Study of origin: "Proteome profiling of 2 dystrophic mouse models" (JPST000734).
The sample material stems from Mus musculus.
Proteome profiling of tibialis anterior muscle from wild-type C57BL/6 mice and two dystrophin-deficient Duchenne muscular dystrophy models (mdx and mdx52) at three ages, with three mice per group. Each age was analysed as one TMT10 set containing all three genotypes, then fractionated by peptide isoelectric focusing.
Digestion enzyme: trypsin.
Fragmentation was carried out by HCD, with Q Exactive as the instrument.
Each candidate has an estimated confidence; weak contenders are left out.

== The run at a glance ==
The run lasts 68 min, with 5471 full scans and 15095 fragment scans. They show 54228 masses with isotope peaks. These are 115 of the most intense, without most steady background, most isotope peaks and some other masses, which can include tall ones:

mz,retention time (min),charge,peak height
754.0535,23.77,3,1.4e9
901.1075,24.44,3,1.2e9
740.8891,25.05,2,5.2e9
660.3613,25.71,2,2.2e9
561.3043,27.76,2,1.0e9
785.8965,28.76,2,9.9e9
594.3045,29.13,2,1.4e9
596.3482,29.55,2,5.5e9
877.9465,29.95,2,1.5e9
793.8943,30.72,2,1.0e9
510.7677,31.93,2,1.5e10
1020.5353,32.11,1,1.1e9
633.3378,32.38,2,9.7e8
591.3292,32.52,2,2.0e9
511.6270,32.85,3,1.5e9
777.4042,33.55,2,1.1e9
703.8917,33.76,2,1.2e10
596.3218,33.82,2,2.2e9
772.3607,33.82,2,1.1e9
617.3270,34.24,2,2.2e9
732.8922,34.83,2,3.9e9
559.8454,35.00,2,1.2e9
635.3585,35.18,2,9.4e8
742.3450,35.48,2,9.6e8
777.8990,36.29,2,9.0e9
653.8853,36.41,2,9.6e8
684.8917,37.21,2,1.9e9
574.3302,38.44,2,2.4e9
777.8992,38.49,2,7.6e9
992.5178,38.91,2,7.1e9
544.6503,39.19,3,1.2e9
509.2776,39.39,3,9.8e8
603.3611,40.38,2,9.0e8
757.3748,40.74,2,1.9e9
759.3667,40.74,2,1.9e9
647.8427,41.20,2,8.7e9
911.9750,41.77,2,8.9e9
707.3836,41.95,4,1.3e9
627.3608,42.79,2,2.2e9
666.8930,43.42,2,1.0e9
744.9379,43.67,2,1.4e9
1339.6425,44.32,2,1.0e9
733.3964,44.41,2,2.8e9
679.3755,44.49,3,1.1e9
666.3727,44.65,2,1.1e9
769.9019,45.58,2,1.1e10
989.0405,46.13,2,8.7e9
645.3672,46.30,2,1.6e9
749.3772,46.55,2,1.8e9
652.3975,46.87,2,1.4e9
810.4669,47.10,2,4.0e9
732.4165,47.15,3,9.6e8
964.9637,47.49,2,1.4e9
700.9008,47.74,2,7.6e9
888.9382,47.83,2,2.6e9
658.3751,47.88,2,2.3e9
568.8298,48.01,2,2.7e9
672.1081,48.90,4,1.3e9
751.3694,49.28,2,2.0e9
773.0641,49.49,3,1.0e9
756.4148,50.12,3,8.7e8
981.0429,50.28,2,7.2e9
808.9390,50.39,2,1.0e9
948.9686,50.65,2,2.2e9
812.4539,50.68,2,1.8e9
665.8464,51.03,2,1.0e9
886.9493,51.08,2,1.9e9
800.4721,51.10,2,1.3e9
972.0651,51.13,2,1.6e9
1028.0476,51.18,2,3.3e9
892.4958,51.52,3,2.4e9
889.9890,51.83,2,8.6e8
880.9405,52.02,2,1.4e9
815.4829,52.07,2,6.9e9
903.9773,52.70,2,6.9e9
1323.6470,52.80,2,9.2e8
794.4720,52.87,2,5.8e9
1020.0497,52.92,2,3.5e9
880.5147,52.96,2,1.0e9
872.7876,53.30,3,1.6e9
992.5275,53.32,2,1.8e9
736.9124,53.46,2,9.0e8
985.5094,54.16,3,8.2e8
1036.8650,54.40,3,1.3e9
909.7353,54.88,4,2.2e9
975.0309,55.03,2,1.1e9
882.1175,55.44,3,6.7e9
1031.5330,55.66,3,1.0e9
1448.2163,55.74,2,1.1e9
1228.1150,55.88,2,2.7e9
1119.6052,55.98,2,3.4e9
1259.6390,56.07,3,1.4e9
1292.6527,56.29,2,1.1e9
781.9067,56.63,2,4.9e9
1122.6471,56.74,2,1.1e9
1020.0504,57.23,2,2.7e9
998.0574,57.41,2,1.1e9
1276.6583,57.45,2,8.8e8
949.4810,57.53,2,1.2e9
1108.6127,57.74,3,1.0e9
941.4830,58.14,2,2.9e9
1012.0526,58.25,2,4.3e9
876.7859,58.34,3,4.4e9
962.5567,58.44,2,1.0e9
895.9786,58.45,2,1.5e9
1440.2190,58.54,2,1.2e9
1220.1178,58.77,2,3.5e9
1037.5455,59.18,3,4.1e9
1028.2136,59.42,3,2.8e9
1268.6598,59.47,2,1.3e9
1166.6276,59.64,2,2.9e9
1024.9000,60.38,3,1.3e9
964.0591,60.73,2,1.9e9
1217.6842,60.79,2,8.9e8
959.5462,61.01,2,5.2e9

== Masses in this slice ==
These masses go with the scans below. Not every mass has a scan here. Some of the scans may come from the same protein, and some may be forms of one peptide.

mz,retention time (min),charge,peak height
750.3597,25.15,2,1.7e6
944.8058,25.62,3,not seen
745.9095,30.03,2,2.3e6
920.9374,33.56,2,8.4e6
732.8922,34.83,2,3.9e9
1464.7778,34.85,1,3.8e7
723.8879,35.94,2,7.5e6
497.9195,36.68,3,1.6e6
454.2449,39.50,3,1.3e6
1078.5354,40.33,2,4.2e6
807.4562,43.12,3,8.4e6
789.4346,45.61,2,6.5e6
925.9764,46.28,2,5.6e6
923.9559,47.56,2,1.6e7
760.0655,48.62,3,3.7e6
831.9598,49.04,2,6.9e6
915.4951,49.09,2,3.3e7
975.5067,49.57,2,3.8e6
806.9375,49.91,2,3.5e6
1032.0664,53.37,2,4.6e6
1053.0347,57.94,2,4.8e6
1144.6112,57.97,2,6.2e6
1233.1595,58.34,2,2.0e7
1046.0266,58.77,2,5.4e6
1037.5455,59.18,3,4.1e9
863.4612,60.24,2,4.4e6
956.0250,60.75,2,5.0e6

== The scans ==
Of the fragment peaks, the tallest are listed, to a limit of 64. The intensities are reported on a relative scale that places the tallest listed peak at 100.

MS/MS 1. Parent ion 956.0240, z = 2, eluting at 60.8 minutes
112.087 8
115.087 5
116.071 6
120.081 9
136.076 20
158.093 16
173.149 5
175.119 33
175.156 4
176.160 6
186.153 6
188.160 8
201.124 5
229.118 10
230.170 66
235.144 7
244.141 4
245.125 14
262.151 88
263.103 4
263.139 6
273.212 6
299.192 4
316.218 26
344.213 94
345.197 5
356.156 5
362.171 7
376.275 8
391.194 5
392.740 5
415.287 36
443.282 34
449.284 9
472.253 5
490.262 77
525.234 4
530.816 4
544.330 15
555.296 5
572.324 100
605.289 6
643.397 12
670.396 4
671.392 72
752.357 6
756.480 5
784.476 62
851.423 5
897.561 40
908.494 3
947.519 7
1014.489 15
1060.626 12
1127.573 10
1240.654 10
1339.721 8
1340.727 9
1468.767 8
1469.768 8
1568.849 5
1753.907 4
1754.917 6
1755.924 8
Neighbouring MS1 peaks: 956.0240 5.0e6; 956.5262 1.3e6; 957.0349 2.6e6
Top hit: [TMT6plex]-NVEVLIYVFDVESR - secure, 99%
Source protein: Ras-related GTP-binding protein A (Rraga, Q80X95) (or a close relative)
Assigned peaks: b3+ at 572.324 | b1+ at 344.213 | y2+ at 262.151 | y4+ at 490.262 | b4+ at 671.392 | intact tag at 230.170 | b5+ at 784.476 | b6+ at 897.561 | a2+ at 415.287 | b2+ at 443.282 | y1+ at 175.119 | a1+ at 316.218 | Imm-Y at 136.076 | y1-NH3+ at 158.093 | a3+ at 544.330 | y8+ at 1014.489 | y2-NH3+ at 245.125 | a4+ at 643.397 | b7+ at 1060.626 | y10+ at 1240.654 | y9+ at 1127.573 | internal VE at 229.118 | Imm-F at 120.081 | y11+ M+1 at 1340.727 | y12+ M+1 at 1469.768 | y12+ at 1468.767 | y11+ at 1339.721 | Imm-R-NH3 at 112.087 | precursor-NH3++ at 947.519 | internal VFD at 362.171 | internal YV-CO at 235.144 | y5+ at 605.289 | y6+ at 752.357 | internal YV at 263.139 | y7+ at 851.423 | y3+ at 391.194 | internal VE-CO at 201.124 | y4-H2O+ at 472.253 | a5+ at 756.480 | b3-NH3+ at 555.296 | internal YVFD at 525.234 | y2-H2O+ at 244.141 | internal FD at 263.103

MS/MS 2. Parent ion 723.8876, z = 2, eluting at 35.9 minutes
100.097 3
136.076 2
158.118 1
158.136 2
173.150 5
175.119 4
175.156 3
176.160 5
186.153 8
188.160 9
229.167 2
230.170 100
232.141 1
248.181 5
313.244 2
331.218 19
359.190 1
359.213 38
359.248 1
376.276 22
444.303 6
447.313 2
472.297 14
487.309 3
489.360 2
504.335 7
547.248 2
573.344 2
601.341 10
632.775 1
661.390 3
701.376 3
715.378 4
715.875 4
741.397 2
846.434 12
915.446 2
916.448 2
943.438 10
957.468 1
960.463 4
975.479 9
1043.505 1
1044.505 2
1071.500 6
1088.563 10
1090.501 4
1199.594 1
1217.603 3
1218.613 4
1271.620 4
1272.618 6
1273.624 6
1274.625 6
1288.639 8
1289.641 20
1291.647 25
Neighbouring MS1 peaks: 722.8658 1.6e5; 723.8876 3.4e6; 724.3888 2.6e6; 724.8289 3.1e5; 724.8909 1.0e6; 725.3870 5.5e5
Top hit: [TMT6plex]-ELED[Dehydrated]MNQK[TMT6plex] - probable, 85%
Source protein: Troponin I, fast skeletal muscle (Tnni2, P13412)
Assigned peaks: intact tag at 230.170 | b1+ at 359.213 | y1+ at 376.276 | a1+ at 331.218 | b2+ at 472.297 | y5+ at 846.434 | b6+ at 943.438 | b3+ at 601.341 | y7+ at 1088.563 | y6+ at 975.479 | y2+ at 504.335 | b7+ at 1071.500 | a2+ at 444.303 | precursor-NH3++ M+1 at 715.875 | precursor-NH3++ at 715.378 | y2-NH3+ at 487.309 | a3+ at 573.344 | a6+ at 915.446 | y1-NH3+ at 359.248 | a7+ at 1043.505 | y6-H2O+ at 957.468

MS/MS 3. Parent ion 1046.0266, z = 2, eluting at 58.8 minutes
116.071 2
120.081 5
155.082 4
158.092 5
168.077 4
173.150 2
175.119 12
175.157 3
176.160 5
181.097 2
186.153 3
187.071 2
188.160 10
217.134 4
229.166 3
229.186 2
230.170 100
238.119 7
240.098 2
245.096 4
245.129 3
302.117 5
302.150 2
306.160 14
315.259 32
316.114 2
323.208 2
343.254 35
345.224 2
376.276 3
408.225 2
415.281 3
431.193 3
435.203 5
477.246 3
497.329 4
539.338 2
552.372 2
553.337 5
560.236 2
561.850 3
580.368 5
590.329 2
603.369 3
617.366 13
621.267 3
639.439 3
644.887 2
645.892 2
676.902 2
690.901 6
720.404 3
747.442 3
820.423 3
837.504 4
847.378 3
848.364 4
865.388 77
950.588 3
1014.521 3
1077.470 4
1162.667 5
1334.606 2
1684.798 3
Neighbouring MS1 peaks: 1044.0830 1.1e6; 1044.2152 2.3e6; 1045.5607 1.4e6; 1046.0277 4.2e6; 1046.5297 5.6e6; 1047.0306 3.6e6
Top hit: [TMT6plex]-LPGM[Oxidation]IGSLPDPFGEEMR - secure, 99%
Source protein: Acid ceramidase (Asah1, Q9WV54)
Assigned peaks: intact tag at 230.170 | y7+ at 865.388 | b1+ at 343.254 | a1+ at 315.259 | y2+ at 306.160 | y1+ at 175.119 | y3+ at 435.203 | b4-CH4SO+ at 580.368 | Imm-F at 120.081 | b10-CH4SO+ at 1162.667 | internal PGM[Oxidation] at 302.117 | y1-NH3+ at 158.092 | y7-NH3+ at 848.364 | internal PG at 155.082 | b7-CH4SO+ at 837.504 | internal PF-CO at 217.134 | y9+ at 1077.470 | b3+ at 497.329 | y7-H2O+ at 847.378 | internal PFGE at 431.193 | y16-CH4SO+ at 1684.798 | b8-CH4SO+ at 950.588 | internal PF at 245.129 | y5+ at 621.267 | internal PFGEE at 560.236 | internal PFG at 302.150 | y12+ at 1334.606 | internal GE at 187.071 | internal GEE at 316.114

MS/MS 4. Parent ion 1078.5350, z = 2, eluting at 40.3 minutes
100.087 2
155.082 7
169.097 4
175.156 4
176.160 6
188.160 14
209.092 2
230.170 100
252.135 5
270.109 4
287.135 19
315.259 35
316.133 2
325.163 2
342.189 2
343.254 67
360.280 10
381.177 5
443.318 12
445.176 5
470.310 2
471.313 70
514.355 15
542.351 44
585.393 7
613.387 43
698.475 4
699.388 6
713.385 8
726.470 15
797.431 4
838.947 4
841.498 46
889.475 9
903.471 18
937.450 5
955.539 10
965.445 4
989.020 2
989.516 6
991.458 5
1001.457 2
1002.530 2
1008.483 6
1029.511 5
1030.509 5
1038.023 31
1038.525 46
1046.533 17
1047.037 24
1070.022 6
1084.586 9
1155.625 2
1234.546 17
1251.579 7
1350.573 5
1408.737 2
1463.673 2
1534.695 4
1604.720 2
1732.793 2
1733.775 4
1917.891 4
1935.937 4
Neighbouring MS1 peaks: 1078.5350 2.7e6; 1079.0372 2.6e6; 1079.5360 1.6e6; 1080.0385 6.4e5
Top hit: [TMT6plex]-LQAALDNEAGGRPAM[Oxidation]EPGN - secure, 99%
Source protein: Heterogeneous nuclear ribonucleoprotein U (Hnrnpu, Q8VEK3)
Assigned peaks: intact tag at 230.170 | b2+ at 471.313 | b1+ at 343.254 | b6+ at 841.498 | b3+ at 542.351 | b4+ at 613.387 | a1+ at 315.259 | precursor-CH4SO++ M+1 at 1047.037 | y3+ at 287.135 | precursor-CH4SO++ at 1046.533 | b5+ at 726.470 | a3+ at 514.355 | a2+ at 443.318 | b7+ at 955.539 | b8+ at 1084.586 | b12++ at 713.385 | internal PG at 155.082 | y13-CH4SO+ at 1251.579 | a4+ at 585.393 | y11-CH4SO+ at 1008.483 | precursor-NH3++ at 1070.022 | internal PAM[Oxidation]E at 445.176 | y10-CH4SO+ at 937.450 | internal PA at 169.097 | a5+ at 698.475 | b14++ at 797.431 | y3-NH3+ at 270.109 | b9+ at 1155.625 | internal PAM[Oxidation] at 316.133 | b12-NH3+ at 1408.737 | internal AGGR at 342.189 | y10+ at 1001.457

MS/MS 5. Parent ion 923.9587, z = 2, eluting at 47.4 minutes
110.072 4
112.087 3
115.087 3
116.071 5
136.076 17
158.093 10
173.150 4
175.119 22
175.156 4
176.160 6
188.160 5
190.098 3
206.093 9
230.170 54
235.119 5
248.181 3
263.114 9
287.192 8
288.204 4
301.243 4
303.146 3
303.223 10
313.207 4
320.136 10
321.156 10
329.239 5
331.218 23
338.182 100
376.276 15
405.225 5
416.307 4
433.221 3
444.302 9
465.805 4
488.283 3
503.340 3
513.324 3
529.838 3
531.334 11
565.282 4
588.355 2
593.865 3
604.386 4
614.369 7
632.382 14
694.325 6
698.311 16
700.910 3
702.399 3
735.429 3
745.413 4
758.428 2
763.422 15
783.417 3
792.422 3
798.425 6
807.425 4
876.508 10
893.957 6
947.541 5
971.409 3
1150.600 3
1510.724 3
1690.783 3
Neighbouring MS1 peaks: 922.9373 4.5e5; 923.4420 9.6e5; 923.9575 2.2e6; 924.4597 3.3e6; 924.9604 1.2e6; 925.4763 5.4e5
Top hit: [TMT6plex]-TLSTMIASDTSGDYR - secure, 99%
Source protein: Annexin A7 (Anxa7, Q07076)
Assigned peaks: y2+ at 338.182 | intact tag at 230.170 | b1+ at 331.218 | y1+ at 175.119 | Imm-Y at 136.076 | y6+ at 698.311 | b5+ at 763.422 | b4+ at 632.382 | b3+ at 531.334 | y2-NH3+ at 321.156 | y1-NH3+ at 158.093 | a1+ at 303.223 | b6+ at 876.508 | b2+ at 444.302 | b4-H2O+ at 614.369 | b7+ at 947.541 | a2+ at 416.307 | b5-H2O+ at 745.413 | a4+ at 604.386 | y9+ at 971.409 | a5+ at 735.429 | Imm-R-NH3 at 112.087 | a3+ at 503.340 | b3-H2O+ at 513.324

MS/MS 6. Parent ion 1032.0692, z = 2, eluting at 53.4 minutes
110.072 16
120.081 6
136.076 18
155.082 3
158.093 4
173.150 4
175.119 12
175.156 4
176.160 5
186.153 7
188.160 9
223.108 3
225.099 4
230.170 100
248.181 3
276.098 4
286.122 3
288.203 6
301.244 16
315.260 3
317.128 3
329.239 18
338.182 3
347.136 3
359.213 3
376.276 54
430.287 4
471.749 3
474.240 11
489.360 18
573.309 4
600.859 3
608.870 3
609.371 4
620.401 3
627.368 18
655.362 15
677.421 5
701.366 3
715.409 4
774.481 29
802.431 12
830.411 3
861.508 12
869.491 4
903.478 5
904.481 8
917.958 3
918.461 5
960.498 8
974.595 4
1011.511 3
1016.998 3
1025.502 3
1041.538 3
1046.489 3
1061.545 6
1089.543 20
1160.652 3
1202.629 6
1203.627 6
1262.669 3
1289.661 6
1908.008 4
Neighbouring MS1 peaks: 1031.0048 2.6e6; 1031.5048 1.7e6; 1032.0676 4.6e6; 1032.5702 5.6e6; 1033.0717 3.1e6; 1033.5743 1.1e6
Top hit: [TMT6plex]-VTN[Ammonia-loss]GAFTGEISPGMIK[TMT6plex] - favoured, 70%
Source protein: Triosephosphate isomerase (Tpi1, P17751), if the peptide is right
Assigned peaks: intact tag at 230.170 | y1+ at 376.276 | y5+ at 774.481 | b9+ at 1089.543 | a5+ at 627.368 | y2+ at 489.360 | b1+ at 329.239 | a1+ at 301.244 | b5+ at 655.362 | b6+ at 802.431 | y6+ at 861.508 | b8+ at 960.498 | b10+ M+1 at 1203.627 | b10+ at 1202.629 | Imm-F at 120.081 | b11+ at 1289.661 | a9+ at 1061.545 | b7+ at 903.478 | y4+ at 677.421 | y7+ at 974.595 | b2+ at 430.287 | y3+ at 620.401 | internal PG at 155.082 | internal PGM at 286.122 | y9+ at 1160.652

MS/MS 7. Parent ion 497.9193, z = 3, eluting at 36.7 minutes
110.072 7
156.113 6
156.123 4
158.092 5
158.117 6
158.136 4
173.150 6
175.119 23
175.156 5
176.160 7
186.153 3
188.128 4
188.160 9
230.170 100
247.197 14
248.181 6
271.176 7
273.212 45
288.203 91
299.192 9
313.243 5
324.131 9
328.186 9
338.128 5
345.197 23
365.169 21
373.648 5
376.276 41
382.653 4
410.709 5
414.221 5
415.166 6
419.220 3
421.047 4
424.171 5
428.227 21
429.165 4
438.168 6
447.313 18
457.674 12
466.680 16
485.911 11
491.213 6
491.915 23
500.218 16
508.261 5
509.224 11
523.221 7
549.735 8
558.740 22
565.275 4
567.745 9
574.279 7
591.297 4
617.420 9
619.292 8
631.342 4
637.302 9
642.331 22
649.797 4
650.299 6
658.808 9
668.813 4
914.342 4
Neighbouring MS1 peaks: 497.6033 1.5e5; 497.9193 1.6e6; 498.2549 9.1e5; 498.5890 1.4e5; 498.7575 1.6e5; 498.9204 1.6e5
Top hit: unidentified

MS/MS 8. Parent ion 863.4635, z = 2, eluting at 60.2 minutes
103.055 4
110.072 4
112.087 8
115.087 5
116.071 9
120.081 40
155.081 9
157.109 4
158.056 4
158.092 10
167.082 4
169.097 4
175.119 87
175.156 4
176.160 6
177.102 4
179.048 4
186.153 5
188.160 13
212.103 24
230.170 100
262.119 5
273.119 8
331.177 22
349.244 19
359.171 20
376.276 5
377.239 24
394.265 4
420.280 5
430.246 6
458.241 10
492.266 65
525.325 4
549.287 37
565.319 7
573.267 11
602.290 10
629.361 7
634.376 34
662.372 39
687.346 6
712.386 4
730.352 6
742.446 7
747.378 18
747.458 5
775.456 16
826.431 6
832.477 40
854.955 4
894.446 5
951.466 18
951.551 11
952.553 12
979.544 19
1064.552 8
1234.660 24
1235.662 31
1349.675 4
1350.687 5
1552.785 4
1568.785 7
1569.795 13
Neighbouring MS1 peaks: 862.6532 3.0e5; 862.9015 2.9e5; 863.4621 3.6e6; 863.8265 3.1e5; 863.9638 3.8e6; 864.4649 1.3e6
Top hit: [TMT6plex]-FDGLLGFPGGFVDR - secure, 99%
Source protein: Tudor-interacting repair regulator protein (Nudt16l1, Q8VHN8)
Assigned peaks: intact tag at 230.170 | y1+ at 175.119 | b2+ at 492.266 | Imm-F at 120.081 | b6+ at 832.477 | b4+ at 662.372 | b3+ at 549.287 | a4+ at 634.376 | y12+ M+1 at 1235.662 | b1+ at 377.239 | internal PGG at 212.103 | y12+ at 1234.660 | internal GFPG at 359.171 | b7+ at 979.544 | a1+ at 349.244 | y7+ at 747.378 | y9+ at 951.466 | b5+ at 775.456 | a7+ M+1 at 952.553 | internal PGGFVD at 573.267 | a7+ at 951.551 | internal PGGFV at 458.241 | y1-NH3+ at 158.092 | internal PG at 155.081 | Imm-R-NH3 at 112.087 | y2-NH3+ at 273.119 | y10+ at 1064.552 | y7-NH3+ at 730.352 | y13+ M+1 at 1350.687 | internal GGF at 262.119 | a5+ at 747.458 | y8+ at 894.446 | y13+ at 1349.675 | precursor-NH3++ at 854.955 | y1-H2O+ at 157.109

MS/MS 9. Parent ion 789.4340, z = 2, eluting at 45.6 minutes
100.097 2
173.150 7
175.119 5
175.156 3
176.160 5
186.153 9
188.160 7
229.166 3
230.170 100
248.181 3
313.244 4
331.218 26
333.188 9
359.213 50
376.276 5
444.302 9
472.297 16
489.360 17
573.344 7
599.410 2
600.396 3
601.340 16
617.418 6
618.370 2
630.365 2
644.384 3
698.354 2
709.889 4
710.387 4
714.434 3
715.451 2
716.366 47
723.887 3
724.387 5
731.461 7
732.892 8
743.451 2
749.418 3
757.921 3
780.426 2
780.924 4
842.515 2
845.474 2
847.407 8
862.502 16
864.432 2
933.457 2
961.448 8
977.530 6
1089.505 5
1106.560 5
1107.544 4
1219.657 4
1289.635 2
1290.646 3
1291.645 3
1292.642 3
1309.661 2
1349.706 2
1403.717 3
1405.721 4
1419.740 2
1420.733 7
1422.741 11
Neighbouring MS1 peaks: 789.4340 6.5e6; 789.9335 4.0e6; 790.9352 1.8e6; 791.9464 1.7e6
Relative to scan 2, the neutral mass is about 131.09 Da heavier. Shared peaks include that scan's b1+, b2+ and b3+. Shifted by that mass: scan 2's y5+ to 977.530 (y6+ here), y7+ to 1219.657 (y8+ here).
Top hit: [TMT6plex]-ELEDMNQK[TMT6plex]L - secure, 99%
Source protein: Troponin I, fast skeletal muscle (Tnni2, P13412)
Assigned peaks: intact tag at 230.170 | b1+ at 359.213 | b4+ at 716.366 | a1+ at 331.218 | y2+ at 489.360 | b2+ at 472.297 | y5+ at 862.502 | b3+ at 601.340 | a2+ at 444.302 | b6+ at 961.448 | b5+ at 847.407 | a3+ at 573.344 | y4+ at 731.461 | y6+ at 977.530 | y3+ at 617.418 | b7+ at 1089.505 | b8++ M+1 at 724.387 | precursor-NH3++ at 780.924 | y8+ at 1219.657 | y3-NH3+ at 600.396 | b8++ at 723.887 | y4-NH3+ at 714.434 | y5-NH3+ at 845.474 | y3-H2O+ at 599.410 | a6+ at 933.457 | precursor-H2O++ at 780.426 | b4-H2O+ at 698.354

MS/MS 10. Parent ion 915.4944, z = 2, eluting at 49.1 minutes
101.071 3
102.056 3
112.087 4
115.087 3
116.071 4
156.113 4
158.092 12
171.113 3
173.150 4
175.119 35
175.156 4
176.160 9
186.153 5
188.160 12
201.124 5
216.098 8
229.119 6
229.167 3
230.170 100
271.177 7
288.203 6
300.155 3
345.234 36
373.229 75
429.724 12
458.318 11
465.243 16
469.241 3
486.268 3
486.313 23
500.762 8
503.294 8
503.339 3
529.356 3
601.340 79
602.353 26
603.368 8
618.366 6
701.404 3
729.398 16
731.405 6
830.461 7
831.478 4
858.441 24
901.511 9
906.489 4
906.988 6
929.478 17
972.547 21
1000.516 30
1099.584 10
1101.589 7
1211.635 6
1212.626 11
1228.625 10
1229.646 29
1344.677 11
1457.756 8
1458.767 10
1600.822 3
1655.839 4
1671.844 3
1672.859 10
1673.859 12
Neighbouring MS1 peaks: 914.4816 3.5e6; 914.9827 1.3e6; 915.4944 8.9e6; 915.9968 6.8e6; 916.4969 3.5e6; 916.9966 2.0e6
Top hit: [TMT6plex]-E[Methyl]IDQEAAVEVSQLR - probable, 90%
Source protein: Cytochrome b-c1 complex subunit Rieske, mitochondrial (Uqcrfs1, Q9CR68)
Assigned peaks: intact tag at 230.170 | b3+ at 601.340 | b1+ at 373.229 | a1+ at 345.234 | y1+ at 175.119 | b7+ at 1000.516 | y11+ at 1229.646 | b5+ at 858.441 | b2+ at 486.313 | y9+ at 972.547 | b6+ at 929.478 | b4+ at 729.398 | y1-NH3+ at 158.092 | a2+ at 458.318 | y11-NH3+ at 1212.626 | y12+ at 1344.677 | b8+ at 1099.584 | b9+ at 1228.625 | y13+ M+1 at 1458.767 | y8+ at 901.511 | y4+ at 503.294 | internal SQ at 216.098 | y13+ at 1457.756 | y10+ at 1101.589 | y2-NH3+ at 271.177 | internal ID at 229.119 | y2+ at 288.203 | y6+ at 731.405 | y11-H2O+ at 1211.635 | precursor-NH3++ at 906.988 | internal ID-CO at 201.124 | precursor-H2O++ at 906.489 | Imm-R-NH3 at 112.087 | y4-NH3+ at 486.268 | Imm-E at 102.056 | a4+ at 701.404 | Imm-Q at 101.071 | internal AVE at 300.155 | internal AV at 171.113

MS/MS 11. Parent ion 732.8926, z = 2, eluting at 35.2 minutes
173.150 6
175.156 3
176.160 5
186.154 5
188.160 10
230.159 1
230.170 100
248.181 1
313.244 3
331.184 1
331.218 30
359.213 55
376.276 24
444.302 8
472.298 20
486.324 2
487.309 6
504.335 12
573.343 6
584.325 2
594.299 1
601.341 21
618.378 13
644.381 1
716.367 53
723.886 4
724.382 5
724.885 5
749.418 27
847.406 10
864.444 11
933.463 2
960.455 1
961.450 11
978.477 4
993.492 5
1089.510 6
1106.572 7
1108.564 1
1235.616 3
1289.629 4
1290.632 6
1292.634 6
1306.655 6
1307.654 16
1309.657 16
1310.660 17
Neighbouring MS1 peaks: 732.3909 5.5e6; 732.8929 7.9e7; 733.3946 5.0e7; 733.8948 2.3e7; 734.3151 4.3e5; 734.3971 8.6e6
Compared with scan 2, the neutral mass is about 18.01 Da heavier. Recurring here: that scan's b1+, b2+, b3+, y1+ and y2+. Shifted by that mass: that scan's b6+ to 961.450, b7+ to 1089.510, y5+ to 864.444, y6+ to 993.492, y7+ to 1106.572.
Top hit: [TMT6plex]-ELEDMNQK[TMT6plex] - secure, 99%
Source protein: Troponin I, fast skeletal muscle (Tnni2, P13412)
Assigned peaks: intact tag at 230.170 | b1+ at 359.213 | b4+ at 716.367 | a1+ at 331.218 | y4+ at 749.418 | y1+ at 376.276 | b3+ at 601.341 | b2+ at 472.298 | y3+ at 618.378 | y2+ at 504.335 | y5+ at 864.444 | b6+ at 961.450 | b5+ at 847.406 | a2+ at 444.302 | y7+ at 1106.572 | a3+ at 573.343 | y2-NH3+ at 487.309 | b7+ at 1089.510 | y6+ at 993.492 | precursor-NH3++ M+1 at 724.885 | precursor-NH3++ at 724.382 | precursor-H2O++ at 723.886 | y2-H2O+ at 486.324

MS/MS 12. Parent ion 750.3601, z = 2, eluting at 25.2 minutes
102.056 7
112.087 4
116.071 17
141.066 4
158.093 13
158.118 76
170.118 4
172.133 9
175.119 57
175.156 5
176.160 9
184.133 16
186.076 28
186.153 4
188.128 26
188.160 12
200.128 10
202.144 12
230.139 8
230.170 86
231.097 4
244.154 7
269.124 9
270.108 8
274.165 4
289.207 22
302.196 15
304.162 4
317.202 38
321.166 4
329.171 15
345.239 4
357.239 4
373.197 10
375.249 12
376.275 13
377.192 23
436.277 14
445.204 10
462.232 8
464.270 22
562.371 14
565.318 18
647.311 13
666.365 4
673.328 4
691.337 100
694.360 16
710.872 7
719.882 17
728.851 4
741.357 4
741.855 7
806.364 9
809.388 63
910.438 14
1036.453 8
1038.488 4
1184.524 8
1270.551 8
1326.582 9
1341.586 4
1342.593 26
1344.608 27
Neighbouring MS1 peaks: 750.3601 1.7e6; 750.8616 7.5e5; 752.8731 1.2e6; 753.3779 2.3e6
Top hit: [TMT6plex]-SFTEDTQGTER - secure, 99%
Source protein: Cardiac-enriched FHL2-interacting protein (CEFIP, D3Z1D3)
Assigned peaks: y6+ at 691.337 | intact tag at 230.170 | b5+ at 809.388 | y1+ at 175.119 | b1+ at 317.202 | b2+ at 464.270 | a1+ at 289.207 | b3+ at 565.318 | b4+ at 694.360 | a2+ at 436.277 | b6+ at 910.438 | y1-NH3+ at 158.093 | y4-NH3+ at 445.204 | y7+ at 806.364 | y9+ at 1036.453 | y4+ at 462.232 | Imm-E at 102.056 | precursor-NH3++ at 741.855 | a4+ at 666.365 | b7+ at 1038.488 | internal TE at 231.097 | y6-H2O+ at 673.328 | Imm-R-NH3 at 112.087 | y2+ at 304.162 | precursor-H2O++ at 741.357

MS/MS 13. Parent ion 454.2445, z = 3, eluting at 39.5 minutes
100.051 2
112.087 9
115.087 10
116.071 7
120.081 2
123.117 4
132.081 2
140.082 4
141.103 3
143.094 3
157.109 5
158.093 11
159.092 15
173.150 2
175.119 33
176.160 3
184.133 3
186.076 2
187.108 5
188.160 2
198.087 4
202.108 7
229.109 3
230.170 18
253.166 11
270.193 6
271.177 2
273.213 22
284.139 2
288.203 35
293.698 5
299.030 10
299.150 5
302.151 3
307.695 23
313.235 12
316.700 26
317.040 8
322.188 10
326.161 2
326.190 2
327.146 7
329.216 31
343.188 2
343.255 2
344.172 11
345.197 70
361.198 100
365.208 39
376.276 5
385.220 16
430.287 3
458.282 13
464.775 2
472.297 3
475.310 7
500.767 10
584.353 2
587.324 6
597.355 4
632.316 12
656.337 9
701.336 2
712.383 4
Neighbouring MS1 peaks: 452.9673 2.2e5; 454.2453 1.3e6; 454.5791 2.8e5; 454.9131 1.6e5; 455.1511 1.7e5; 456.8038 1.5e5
Top hit: [TMT6plex]-DLRDVGDWR - secure, 99%
Source protein: Troponin I, fast skeletal muscle (Tnni2, P13412)
Assigned peaks: y2+ at 361.198 | b1+ at 345.197 | b4++ at 365.208 | y1+ at 175.119 | b3++ at 307.695 | intact tag at 230.170 | internal LRD at 385.220 | Imm-W at 159.092 | b2+ at 458.282 | y5+ at 632.316 | y1-NH3+ at 158.093 | y2-NH3+ at 344.172 | b7++ at 500.767 | Imm-R-NH3 at 112.087 | internal LR at 270.193 | y1-H2O+ at 157.109 | b3-NH3+ at 597.355 | b4-NH3+ at 712.383 | a2+ at 430.287 | y2-H2O+ at 343.188

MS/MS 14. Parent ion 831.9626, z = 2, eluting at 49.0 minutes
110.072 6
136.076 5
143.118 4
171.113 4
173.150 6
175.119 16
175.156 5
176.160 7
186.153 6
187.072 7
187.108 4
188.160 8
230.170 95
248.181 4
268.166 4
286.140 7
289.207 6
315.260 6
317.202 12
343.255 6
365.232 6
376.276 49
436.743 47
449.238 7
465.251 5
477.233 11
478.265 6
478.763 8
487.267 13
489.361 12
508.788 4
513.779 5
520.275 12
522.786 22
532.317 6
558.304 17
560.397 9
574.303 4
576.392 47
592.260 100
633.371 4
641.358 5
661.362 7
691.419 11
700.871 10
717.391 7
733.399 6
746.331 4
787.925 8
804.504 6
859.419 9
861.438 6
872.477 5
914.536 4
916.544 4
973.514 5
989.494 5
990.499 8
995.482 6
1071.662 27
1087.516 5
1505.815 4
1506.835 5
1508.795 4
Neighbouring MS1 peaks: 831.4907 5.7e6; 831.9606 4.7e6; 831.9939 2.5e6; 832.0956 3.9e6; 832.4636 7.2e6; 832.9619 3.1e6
Top hit: [TMT6plex]-SC[Carbamidomethyl]DPGLIDSLK[TMT6plex] - secure, 99%
Source protein: Alpha-protein kinase 3 (Alpk3, Q924C5)
Assigned peaks: b3+ at 592.260 | intact tag at 230.170 | y1+ at 376.276 | y3+ at 576.392 | y8+ at 1071.662 | y2+ at 489.361 | b1+ at 317.202 | b2+ at 477.233 | y4+ at 691.419 | b6+ at 859.419 | a2+ at 449.238 | a1+ at 289.207 | y5+ at 804.504 | b5+ at 746.331 | internal PGL at 268.166

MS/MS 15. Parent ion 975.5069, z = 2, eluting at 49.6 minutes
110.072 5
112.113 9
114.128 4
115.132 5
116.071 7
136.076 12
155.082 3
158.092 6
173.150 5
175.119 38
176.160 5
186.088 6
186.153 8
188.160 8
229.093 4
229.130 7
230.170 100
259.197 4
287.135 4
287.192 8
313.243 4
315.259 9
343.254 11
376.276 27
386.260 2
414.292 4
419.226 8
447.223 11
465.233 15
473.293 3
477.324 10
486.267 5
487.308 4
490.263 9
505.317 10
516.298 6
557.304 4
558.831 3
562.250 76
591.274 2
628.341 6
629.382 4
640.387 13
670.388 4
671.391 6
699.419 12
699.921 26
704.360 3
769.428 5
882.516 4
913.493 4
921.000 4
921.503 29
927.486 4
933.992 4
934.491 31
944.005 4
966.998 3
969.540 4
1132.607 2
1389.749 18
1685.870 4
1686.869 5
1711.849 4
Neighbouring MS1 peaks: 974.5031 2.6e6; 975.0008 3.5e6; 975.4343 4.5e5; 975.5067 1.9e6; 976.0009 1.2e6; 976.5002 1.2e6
Top hit: [TMT6plex]-GC[Carbamidomethyl]NGLSYSLEYTK[TMT6plex] - secure, 99%
Source protein: Iron-sulfur cluster assembly 1 homolog, mitochondrial (Isca1, Q9D924)
Assigned peaks: intact tag at 230.170 | y1+ at 376.276 | y10+ at 1389.749 | y3+ at 640.387 | Imm-Y at 136.076 | b2+ at 447.223 | y2+ at 477.324 | a2+ at 419.226 | b1+ at 287.192 | y4+ at 769.428 | y5+ at 882.516 | y6+ at 969.540 | a1+ at 259.197 | precursor-NH3++ at 966.998 | y7+ at 1132.607

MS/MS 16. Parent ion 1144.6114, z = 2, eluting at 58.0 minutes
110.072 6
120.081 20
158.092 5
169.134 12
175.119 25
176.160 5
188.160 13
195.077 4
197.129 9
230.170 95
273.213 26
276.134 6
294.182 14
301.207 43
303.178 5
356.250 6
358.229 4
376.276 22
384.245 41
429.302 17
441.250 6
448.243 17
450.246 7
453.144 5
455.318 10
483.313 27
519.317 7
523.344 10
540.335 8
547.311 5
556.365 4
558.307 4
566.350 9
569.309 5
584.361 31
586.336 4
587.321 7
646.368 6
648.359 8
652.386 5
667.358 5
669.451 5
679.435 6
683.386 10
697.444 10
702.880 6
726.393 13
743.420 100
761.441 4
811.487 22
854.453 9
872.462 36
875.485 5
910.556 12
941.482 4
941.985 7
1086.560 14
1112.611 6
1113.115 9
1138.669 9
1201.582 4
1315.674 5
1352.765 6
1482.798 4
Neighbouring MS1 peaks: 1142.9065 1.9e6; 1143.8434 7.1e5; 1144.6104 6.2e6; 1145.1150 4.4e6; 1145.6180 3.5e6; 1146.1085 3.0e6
Top hit: [TMT6plex]-AM[Oxidation]VTINVLDVDEPPVFQR - secure, 99%
Source protein: Cadherin-5 (Cdh5, P55284)
Assigned peaks: y6+ at 743.420 | intact tag at 230.170 | b1+ at 301.207 | b2-CH4SO+ at 384.245 | y7+ at 872.462 | b4-CH4SO+ at 584.361 | b3-CH4SO+ at 483.313 | a1+ at 273.213 | y1+ at 175.119 | b6-CH4SO+ at 811.487 | Imm-F at 120.081 | b2+ at 448.243 | y9+ at 1086.560 | internal PPV at 294.182 | y6-NH3+ at 726.393 | internal PV-CO at 169.134 | b7-CH4SO+ at 910.556 | b5-CH4SO+ at 697.444 | b9-CH4SO+ at 1138.669 | internal PV at 197.129 | y7-H2O+ at 854.453 | precursor-CH4SO++ M+1 at 1113.115 | b4+ at 648.359 | a3+ at 519.317 | y3+ at 450.246 | internal FQ at 276.134 | internal PPVF at 441.250 | y5+ at 646.368 | b11-CH4SO+ at 1352.765 | precursor-CH4SO++ at 1112.611 | b6+ at 875.485 | y1-NH3+ at 158.092 | b3+ at 547.311 | y2+ at 303.178 | internal PPVFQ at 569.309 | y10+ at 1201.582 | b5+ at 761.441

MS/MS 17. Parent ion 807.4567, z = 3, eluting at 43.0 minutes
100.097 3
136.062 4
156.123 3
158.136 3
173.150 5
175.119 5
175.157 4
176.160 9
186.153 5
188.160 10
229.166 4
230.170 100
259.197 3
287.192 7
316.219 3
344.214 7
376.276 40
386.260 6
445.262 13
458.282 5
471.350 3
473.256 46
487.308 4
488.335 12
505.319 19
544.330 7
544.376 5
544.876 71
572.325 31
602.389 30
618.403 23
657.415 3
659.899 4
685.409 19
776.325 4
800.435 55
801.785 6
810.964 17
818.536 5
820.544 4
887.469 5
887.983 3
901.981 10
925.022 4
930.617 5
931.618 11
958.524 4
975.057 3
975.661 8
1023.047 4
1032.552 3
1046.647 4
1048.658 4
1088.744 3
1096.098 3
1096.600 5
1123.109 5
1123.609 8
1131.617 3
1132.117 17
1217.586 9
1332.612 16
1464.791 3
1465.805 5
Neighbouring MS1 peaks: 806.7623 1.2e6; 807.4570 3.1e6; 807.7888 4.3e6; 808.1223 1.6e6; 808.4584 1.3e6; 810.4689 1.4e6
Top hit: [TMT6plex]-GGEVLDSSQDDIK[TMT6plex]LEK[TMT6plex] - secure, 99%
Source protein: ATP-dependent clpX-like chaperone, mitochondrial (Clpx, Q9JHS4)
Assigned peaks: intact tag at 230.170 | y5++ at 544.876 | b6+ at 800.435 | b3+ at 473.256 | y1+ at 376.276 | b4+ at 572.325 | y6++ at 602.389 | y3+ at 618.403 | b5+ at 685.409 | y2+ at 505.319 | y10++ at 810.964 | b11+ at 1332.612 | a3+ at 445.262 | y4++ at 488.335 | b13++ at 901.981 | b10+ at 1217.586 | y4+ at 975.661 | a4+ at 544.330 | b1+ at 287.192 | b2+ at 344.214 | precursor-NH3+++ at 801.785 | b7+ at 887.469 | b15++ at 1023.047 | y2-H2O+ at 487.308 | y12++ at 925.022 | y7++ at 659.899 | b14++ at 958.524 | a1+ at 259.197 | a2+ at 316.219 | a5+ at 657.415 | internal IK[TMT6plex] at 471.350 | y5+ at 1088.744

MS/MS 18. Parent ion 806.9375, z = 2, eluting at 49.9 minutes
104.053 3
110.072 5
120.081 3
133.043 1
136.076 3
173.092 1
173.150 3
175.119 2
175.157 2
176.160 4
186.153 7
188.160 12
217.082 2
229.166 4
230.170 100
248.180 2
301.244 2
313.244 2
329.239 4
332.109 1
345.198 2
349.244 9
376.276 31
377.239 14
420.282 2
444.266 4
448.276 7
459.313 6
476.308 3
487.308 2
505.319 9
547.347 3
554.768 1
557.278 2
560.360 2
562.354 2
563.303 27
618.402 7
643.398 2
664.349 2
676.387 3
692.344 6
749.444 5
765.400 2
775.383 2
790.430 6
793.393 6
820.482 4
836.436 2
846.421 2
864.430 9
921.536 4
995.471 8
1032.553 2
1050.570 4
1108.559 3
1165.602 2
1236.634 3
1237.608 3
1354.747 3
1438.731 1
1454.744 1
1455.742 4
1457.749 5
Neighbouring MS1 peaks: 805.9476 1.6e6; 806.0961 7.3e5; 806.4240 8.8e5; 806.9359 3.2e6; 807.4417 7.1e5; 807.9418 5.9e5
Top hit: [TMT6plex]-FADETAMLEK[TMT6plex] - secure, 99%
Source protein: Prolyl-tRNA synthetase associated domain-containing protein 1 (Prorsd1, Q9D820)
Assigned peaks: intact tag at 230.170 | y1+ at 376.276 | b3+ at 563.303 | b1+ at 377.239 | y2+ at 505.319 | b6+ at 864.430 | a1+ at 349.244 | b7+ at 995.471 | b2+ at 448.276 | y3+ at 618.402 | b4+ at 692.344 | b5+ at 793.393 | y4+ at 749.444 | y7+ at 1050.570 | y6+ at 921.536 | y5+ at 820.482 | Imm-F at 120.081 | b9+ at 1237.608 | b8+ at 1108.559 | y9+ at 1236.634 | Imm-M at 104.053 | y2-H2O+ at 487.308 | b6-H2O+ at 846.421 | a2+ at 420.282 | a4+ at 664.349 | y7-H2O+ at 1032.553 | b5-H2O+ at 775.383 | a6+ at 836.436 | y8+ at 1165.602 | a5+ at 765.400 | internal TA at 173.092

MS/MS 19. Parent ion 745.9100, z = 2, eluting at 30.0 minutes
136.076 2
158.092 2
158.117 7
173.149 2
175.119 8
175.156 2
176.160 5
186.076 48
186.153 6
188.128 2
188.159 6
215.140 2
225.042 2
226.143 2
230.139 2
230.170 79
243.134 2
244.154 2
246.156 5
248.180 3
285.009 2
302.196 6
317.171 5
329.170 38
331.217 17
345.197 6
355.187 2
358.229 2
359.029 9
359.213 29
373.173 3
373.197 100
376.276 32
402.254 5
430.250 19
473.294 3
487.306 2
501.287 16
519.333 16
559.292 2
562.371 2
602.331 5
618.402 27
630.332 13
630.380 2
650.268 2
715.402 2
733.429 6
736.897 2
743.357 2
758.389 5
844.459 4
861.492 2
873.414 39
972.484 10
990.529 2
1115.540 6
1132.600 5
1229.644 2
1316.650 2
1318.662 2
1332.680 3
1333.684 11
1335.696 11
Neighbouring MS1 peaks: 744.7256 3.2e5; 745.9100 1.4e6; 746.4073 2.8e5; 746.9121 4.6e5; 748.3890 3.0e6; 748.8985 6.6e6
Top hit: [TMT6plex]-EAAEQDVE[Methyl]K[TMT6plex] - probable, 90%
Source protein: Large ribosomal subunit protein eL13 (Rpl13, P47963)
Assigned peaks: intact tag at 230.170 | b6+ at 873.414 | y1+ at 376.276 | b1+ at 359.213 | y3+ at 618.402 | b2+ at 430.250 | a1+ at 331.217 | b3+ at 501.287 | y2+ at 519.333 | b4+ at 630.332 | b7+ at 972.484 | b8+ at 1115.540 | y4+ at 733.429 | a2+ at 402.254 | b5+ at 758.389 | y8+ at 1132.600 | a4+ at 602.331 | y5-NH3+ at 844.459 | a3+ at 473.294 | precursor-H2O++ at 736.897 | y5+ at 861.492 | y6+ at 990.529

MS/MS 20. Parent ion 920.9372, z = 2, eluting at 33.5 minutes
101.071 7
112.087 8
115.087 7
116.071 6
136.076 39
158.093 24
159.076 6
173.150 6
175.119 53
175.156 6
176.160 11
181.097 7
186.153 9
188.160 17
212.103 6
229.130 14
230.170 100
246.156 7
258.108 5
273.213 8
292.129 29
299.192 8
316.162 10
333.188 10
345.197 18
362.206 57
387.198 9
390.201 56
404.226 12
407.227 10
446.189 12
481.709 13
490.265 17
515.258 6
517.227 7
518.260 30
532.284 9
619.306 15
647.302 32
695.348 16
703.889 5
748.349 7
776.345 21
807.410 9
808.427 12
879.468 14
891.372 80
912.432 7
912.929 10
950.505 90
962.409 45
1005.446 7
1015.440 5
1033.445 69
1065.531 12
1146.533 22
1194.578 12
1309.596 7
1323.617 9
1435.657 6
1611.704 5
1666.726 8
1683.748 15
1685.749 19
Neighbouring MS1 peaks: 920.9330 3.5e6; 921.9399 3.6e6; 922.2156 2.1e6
Top hit: [TMT6plex]-C[Carbamidomethyl]QEEDAAIYQASAR - secure, 99%
Source protein: Alpha-protein kinase 3 (Alpk3, Q924C5)
Assigned peaks: intact tag at 230.170 | y9+ at 950.505 | b5+ at 891.372 | b7+ at 1033.445 | a1+ at 362.206 | b1+ at 390.201 | y1+ at 175.119 | b6+ at 962.409 | Imm-Y at 136.076 | b3+ at 647.302 | b2+ at 518.260 | internal YQ at 292.129 | y1-NH3+ at 158.093 | b8+ at 1146.533 | b4+ at 776.345 | a2+ at 490.265 | y6+ at 695.348 | a3+ at 619.306 | y8+ at 879.468 | y2-NH3+ at 229.130 | y11+ at 1194.578 | y7+ at 808.427 | y4+ at 404.226 | y10+ at 1065.531 | y3-NH3+ at 316.162 | precursor-NH3++ M+1 at 912.929 | y3+ at 333.188 | y4-NH3+ at 387.198 | y5+ at 532.284 | y12+ at 1323.617 | Imm-R-NH3 at 112.087 | precursor-NH3++ at 912.432 | a7+ at 1005.446 | Imm-Q at 101.071 | b9+ at 1309.596 | a4+ at 748.349 | y2+ at 246.156 | internal AS at 159.076 | y5-NH3+ at 515.258 | internal QE at 258.108 | b7-H2O+ at 1015.440

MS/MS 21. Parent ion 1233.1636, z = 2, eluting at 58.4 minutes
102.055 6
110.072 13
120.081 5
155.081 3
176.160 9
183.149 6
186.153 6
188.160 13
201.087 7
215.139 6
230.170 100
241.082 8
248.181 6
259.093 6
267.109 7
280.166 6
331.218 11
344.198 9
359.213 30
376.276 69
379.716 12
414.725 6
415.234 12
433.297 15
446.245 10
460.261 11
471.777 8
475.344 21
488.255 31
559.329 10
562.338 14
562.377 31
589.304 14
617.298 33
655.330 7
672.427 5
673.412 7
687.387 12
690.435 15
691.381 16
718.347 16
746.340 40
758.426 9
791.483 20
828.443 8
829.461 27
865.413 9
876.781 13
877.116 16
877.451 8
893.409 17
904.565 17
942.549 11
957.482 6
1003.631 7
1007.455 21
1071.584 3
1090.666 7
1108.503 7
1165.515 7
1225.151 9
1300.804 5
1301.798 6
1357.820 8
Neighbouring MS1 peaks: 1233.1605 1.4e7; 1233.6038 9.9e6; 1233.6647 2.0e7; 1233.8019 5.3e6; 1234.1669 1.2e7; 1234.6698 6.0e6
Top hit: [TMT6plex]-EEEEFNTGPLSVLTQSVK[TMT6plex] - secure, 99%
Source protein: Small nuclear ribonucleoprotein Sm D2 (Snrpd2, P62317)
Assigned peaks: intact tag at 230.170 | y1+ at 376.276 | b4+ at 746.340 | b3+ at 617.298 | b2+ at 488.255 | y3+ at 562.377 | b1+ at 359.213 | b6+ at 1007.455 | y2+ at 475.344 | y5+ at 791.483 | b5+ at 893.409 | y6+ at 904.565 | a4+ at 718.347 | y4+ at 690.435 | a3+ at 589.304 | a1+ at 331.218 | a2+ at 460.261 | a5+ at 865.413 | y11+ at 1357.820 | internal EE-H2O at 241.082 | y8+ at 1090.666 | y7+ at 1003.631 | b8+ at 1165.515 | b7+ at 1108.503 | y4-NH3+ at 673.412 | internal EE at 259.093 | y10+ M+1 at 1301.798 | internal LT at 215.139 | Imm-E at 102.055 | Imm-F at 120.081 | y4-H2O+ at 672.427 | y10+ at 1300.804 | internal GP at 155.081

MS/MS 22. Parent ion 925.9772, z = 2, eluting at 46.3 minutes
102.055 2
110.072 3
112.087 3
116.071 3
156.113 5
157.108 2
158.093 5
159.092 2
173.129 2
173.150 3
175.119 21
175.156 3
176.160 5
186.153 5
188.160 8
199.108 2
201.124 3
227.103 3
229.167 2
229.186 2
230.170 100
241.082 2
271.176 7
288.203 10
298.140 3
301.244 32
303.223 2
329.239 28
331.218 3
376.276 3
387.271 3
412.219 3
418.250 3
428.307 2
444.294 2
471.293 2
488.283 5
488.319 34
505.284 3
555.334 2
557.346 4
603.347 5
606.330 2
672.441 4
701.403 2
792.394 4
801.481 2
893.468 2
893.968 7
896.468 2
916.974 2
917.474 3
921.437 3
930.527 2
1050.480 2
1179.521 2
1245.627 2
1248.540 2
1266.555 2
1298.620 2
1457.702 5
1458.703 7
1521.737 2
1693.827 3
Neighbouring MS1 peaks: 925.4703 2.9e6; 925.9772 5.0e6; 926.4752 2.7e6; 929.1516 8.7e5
Top hit: [TMT6plex]-TSSTGEEEESLAILR - probable, 90%
Source protein: Guanine nucleotide exchange factor DBS (Mcf2l, E9PXE2)
Assigned peaks: intact tag at 230.170 | y1+ at 175.119 | y2+ at 288.203 | y2-NH3+ at 271.176 | y1-NH3+ at 158.093 | y6+ at 672.441 | b6+ at 792.394 | b1+ at 331.218 | b3+ at 505.284 | precursor-NH3++ at 917.474 | Imm-R-NH3 at 112.087 | b7+ at 921.437 | b2+ at 418.250 | y8+ at 930.527 | a1+ at 303.223 | precursor-H2O++ at 916.974 | y7+ at 801.481 | y11+ at 1245.627 | b8+ at 1050.480 | Imm-E at 102.055 | b4+ at 606.330 | y1-H2O+ at 157.108 | b10-H2O+ at 1248.540 | b10+ at 1266.555 | b9+ at 1179.521

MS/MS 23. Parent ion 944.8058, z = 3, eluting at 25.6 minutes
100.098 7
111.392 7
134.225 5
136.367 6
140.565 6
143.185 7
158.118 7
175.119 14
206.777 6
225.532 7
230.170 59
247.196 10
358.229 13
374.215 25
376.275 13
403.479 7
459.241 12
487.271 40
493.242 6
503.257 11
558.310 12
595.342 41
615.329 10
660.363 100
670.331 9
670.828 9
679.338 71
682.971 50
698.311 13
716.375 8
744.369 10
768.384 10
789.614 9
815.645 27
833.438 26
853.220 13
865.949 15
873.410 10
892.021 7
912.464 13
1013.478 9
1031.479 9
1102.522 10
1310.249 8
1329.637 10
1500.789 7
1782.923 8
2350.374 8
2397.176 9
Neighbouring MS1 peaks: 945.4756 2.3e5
Top hit: [TMT6plex]-QEAGEEGTAPSANGDTK[TMT6plex]VEEAQR - secure, 99%
Source protein: High mobility group nucleosome-binding domain-containing protein 3 (Hmgn3, Q9DCB1)
Assigned peaks: intact tag at 230.170 | y8++ at 595.342 | b2+ at 487.271 | y3+ at 374.215 | y14++ at 865.949 | y1+ at 175.119 | b1+ at 358.229 | b3+ at 558.310 | y4+ at 503.257 | b4+ at 615.329 | b5+ at 744.369 | b22++ at 1329.637 | b9+ at 1102.522 | b6+ at 873.410 | b8-H2O+ at 1013.478 | b8+ at 1031.479 | a5+ at 716.375

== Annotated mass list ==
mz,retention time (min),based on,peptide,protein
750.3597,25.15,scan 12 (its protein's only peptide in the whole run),[TMT6plex]-SFTEDTQGTER,CEFIP (rests on one peptide)
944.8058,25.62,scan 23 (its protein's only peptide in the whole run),[TMT6plex]-QEAGEEGTAPSANGDTK[TMT6plex]VEEAQR,Hmgn3 (rests on one peptide)
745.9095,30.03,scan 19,[TMT6plex]-EAAEQDVE[Methyl]K[TMT6plex],Rpl13
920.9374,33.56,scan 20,[TMT6plex]-C[Carbamidomethyl]QEEDAAIYQASAR,Alpk3
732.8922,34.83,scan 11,[TMT6plex]-ELEDMNQK[TMT6plex],Tnni2
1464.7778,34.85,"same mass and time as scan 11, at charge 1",[TMT6plex]-ELEDMNQK[TMT6plex],Tnni2
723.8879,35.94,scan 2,[TMT6plex]-ELED[Dehydrated]MNQK[TMT6plex],Tnni2
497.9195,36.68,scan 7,unknown,-
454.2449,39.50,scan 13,[TMT6plex]-DLRDVGDWR,Tnni2
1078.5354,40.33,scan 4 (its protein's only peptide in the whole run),[TMT6plex]-LQAALDNEAGGRPAM[Oxidation]EPGN,Hnrnpu (rests on one peptide)
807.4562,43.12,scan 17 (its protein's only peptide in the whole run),[TMT6plex]-GGEVLDSSQDDIK[TMT6plex]LEK[TMT6plex],Clpx (rests on one peptide)
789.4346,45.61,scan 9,[TMT6plex]-ELEDMNQK[TMT6plex]L,Tnni2
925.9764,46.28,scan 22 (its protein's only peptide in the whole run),[TMT6plex]-TSSTGEEEESLAILR,Mcf2l (rests on one peptide)
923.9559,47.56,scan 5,[TMT6plex]-TLSTMIASDTSGDYR,Anxa7
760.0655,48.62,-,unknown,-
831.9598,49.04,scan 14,[TMT6plex]-SC[Carbamidomethyl]DPGLIDSLK[TMT6plex],Alpk3
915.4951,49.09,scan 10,[TMT6plex]-E[Methyl]IDQEAAVEVSQLR,Uqcrfs1
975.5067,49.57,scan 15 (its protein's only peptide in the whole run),[TMT6plex]-GC[Carbamidomethyl]NGLSYSLEYTK[TMT6plex],Isca1 (rests on one peptide)
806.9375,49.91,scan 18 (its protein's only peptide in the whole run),[TMT6plex]-FADETAMLEK[TMT6plex],Prorsd1 (rests on one peptide)
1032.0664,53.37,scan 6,[TMT6plex]-VTN[Ammonia-loss]GAFTGEISPGMIK[TMT6plex] (uncertain),"Tpi1, if the peptide is right"
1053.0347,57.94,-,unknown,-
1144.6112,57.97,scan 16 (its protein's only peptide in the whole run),[TMT6plex]-AM[Oxidation]VTINVLDVDEPPVFQR,Cdh5 (rests on one peptide)
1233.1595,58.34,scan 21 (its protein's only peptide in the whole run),[TMT6plex]-EEEEFNTGPLSVLTQSVK[TMT6plex],Snrpd2 (rests on one peptide)
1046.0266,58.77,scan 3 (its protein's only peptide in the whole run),[TMT6plex]-LPGM[Oxidation]IGSLPDPFGEEMR,Asah1 (rests on one peptide)
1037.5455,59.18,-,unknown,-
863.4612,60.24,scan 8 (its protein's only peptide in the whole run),[TMT6plex]-FDGLLGFPGGFVDR,Nudt16l1 (rests on one peptide)
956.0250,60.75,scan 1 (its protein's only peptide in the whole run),[TMT6plex]-NVEVLIYVFDVESR,Rraga (or a close relative) (rests on one peptide)

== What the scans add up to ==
- Scans 2, 9, 11 and 13: 3 peptides of Troponin I, fast skeletal muscle (Tnni2, P13412). These scans cover residues 92-100 and 154-162 of its 182 residues.
- Scans 14 and 20: 2 peptides of Alpha-protein kinase 3 (Alpk3, Q924C5). These scans cover residues 142-155 and 950-960 of its 1680 residues.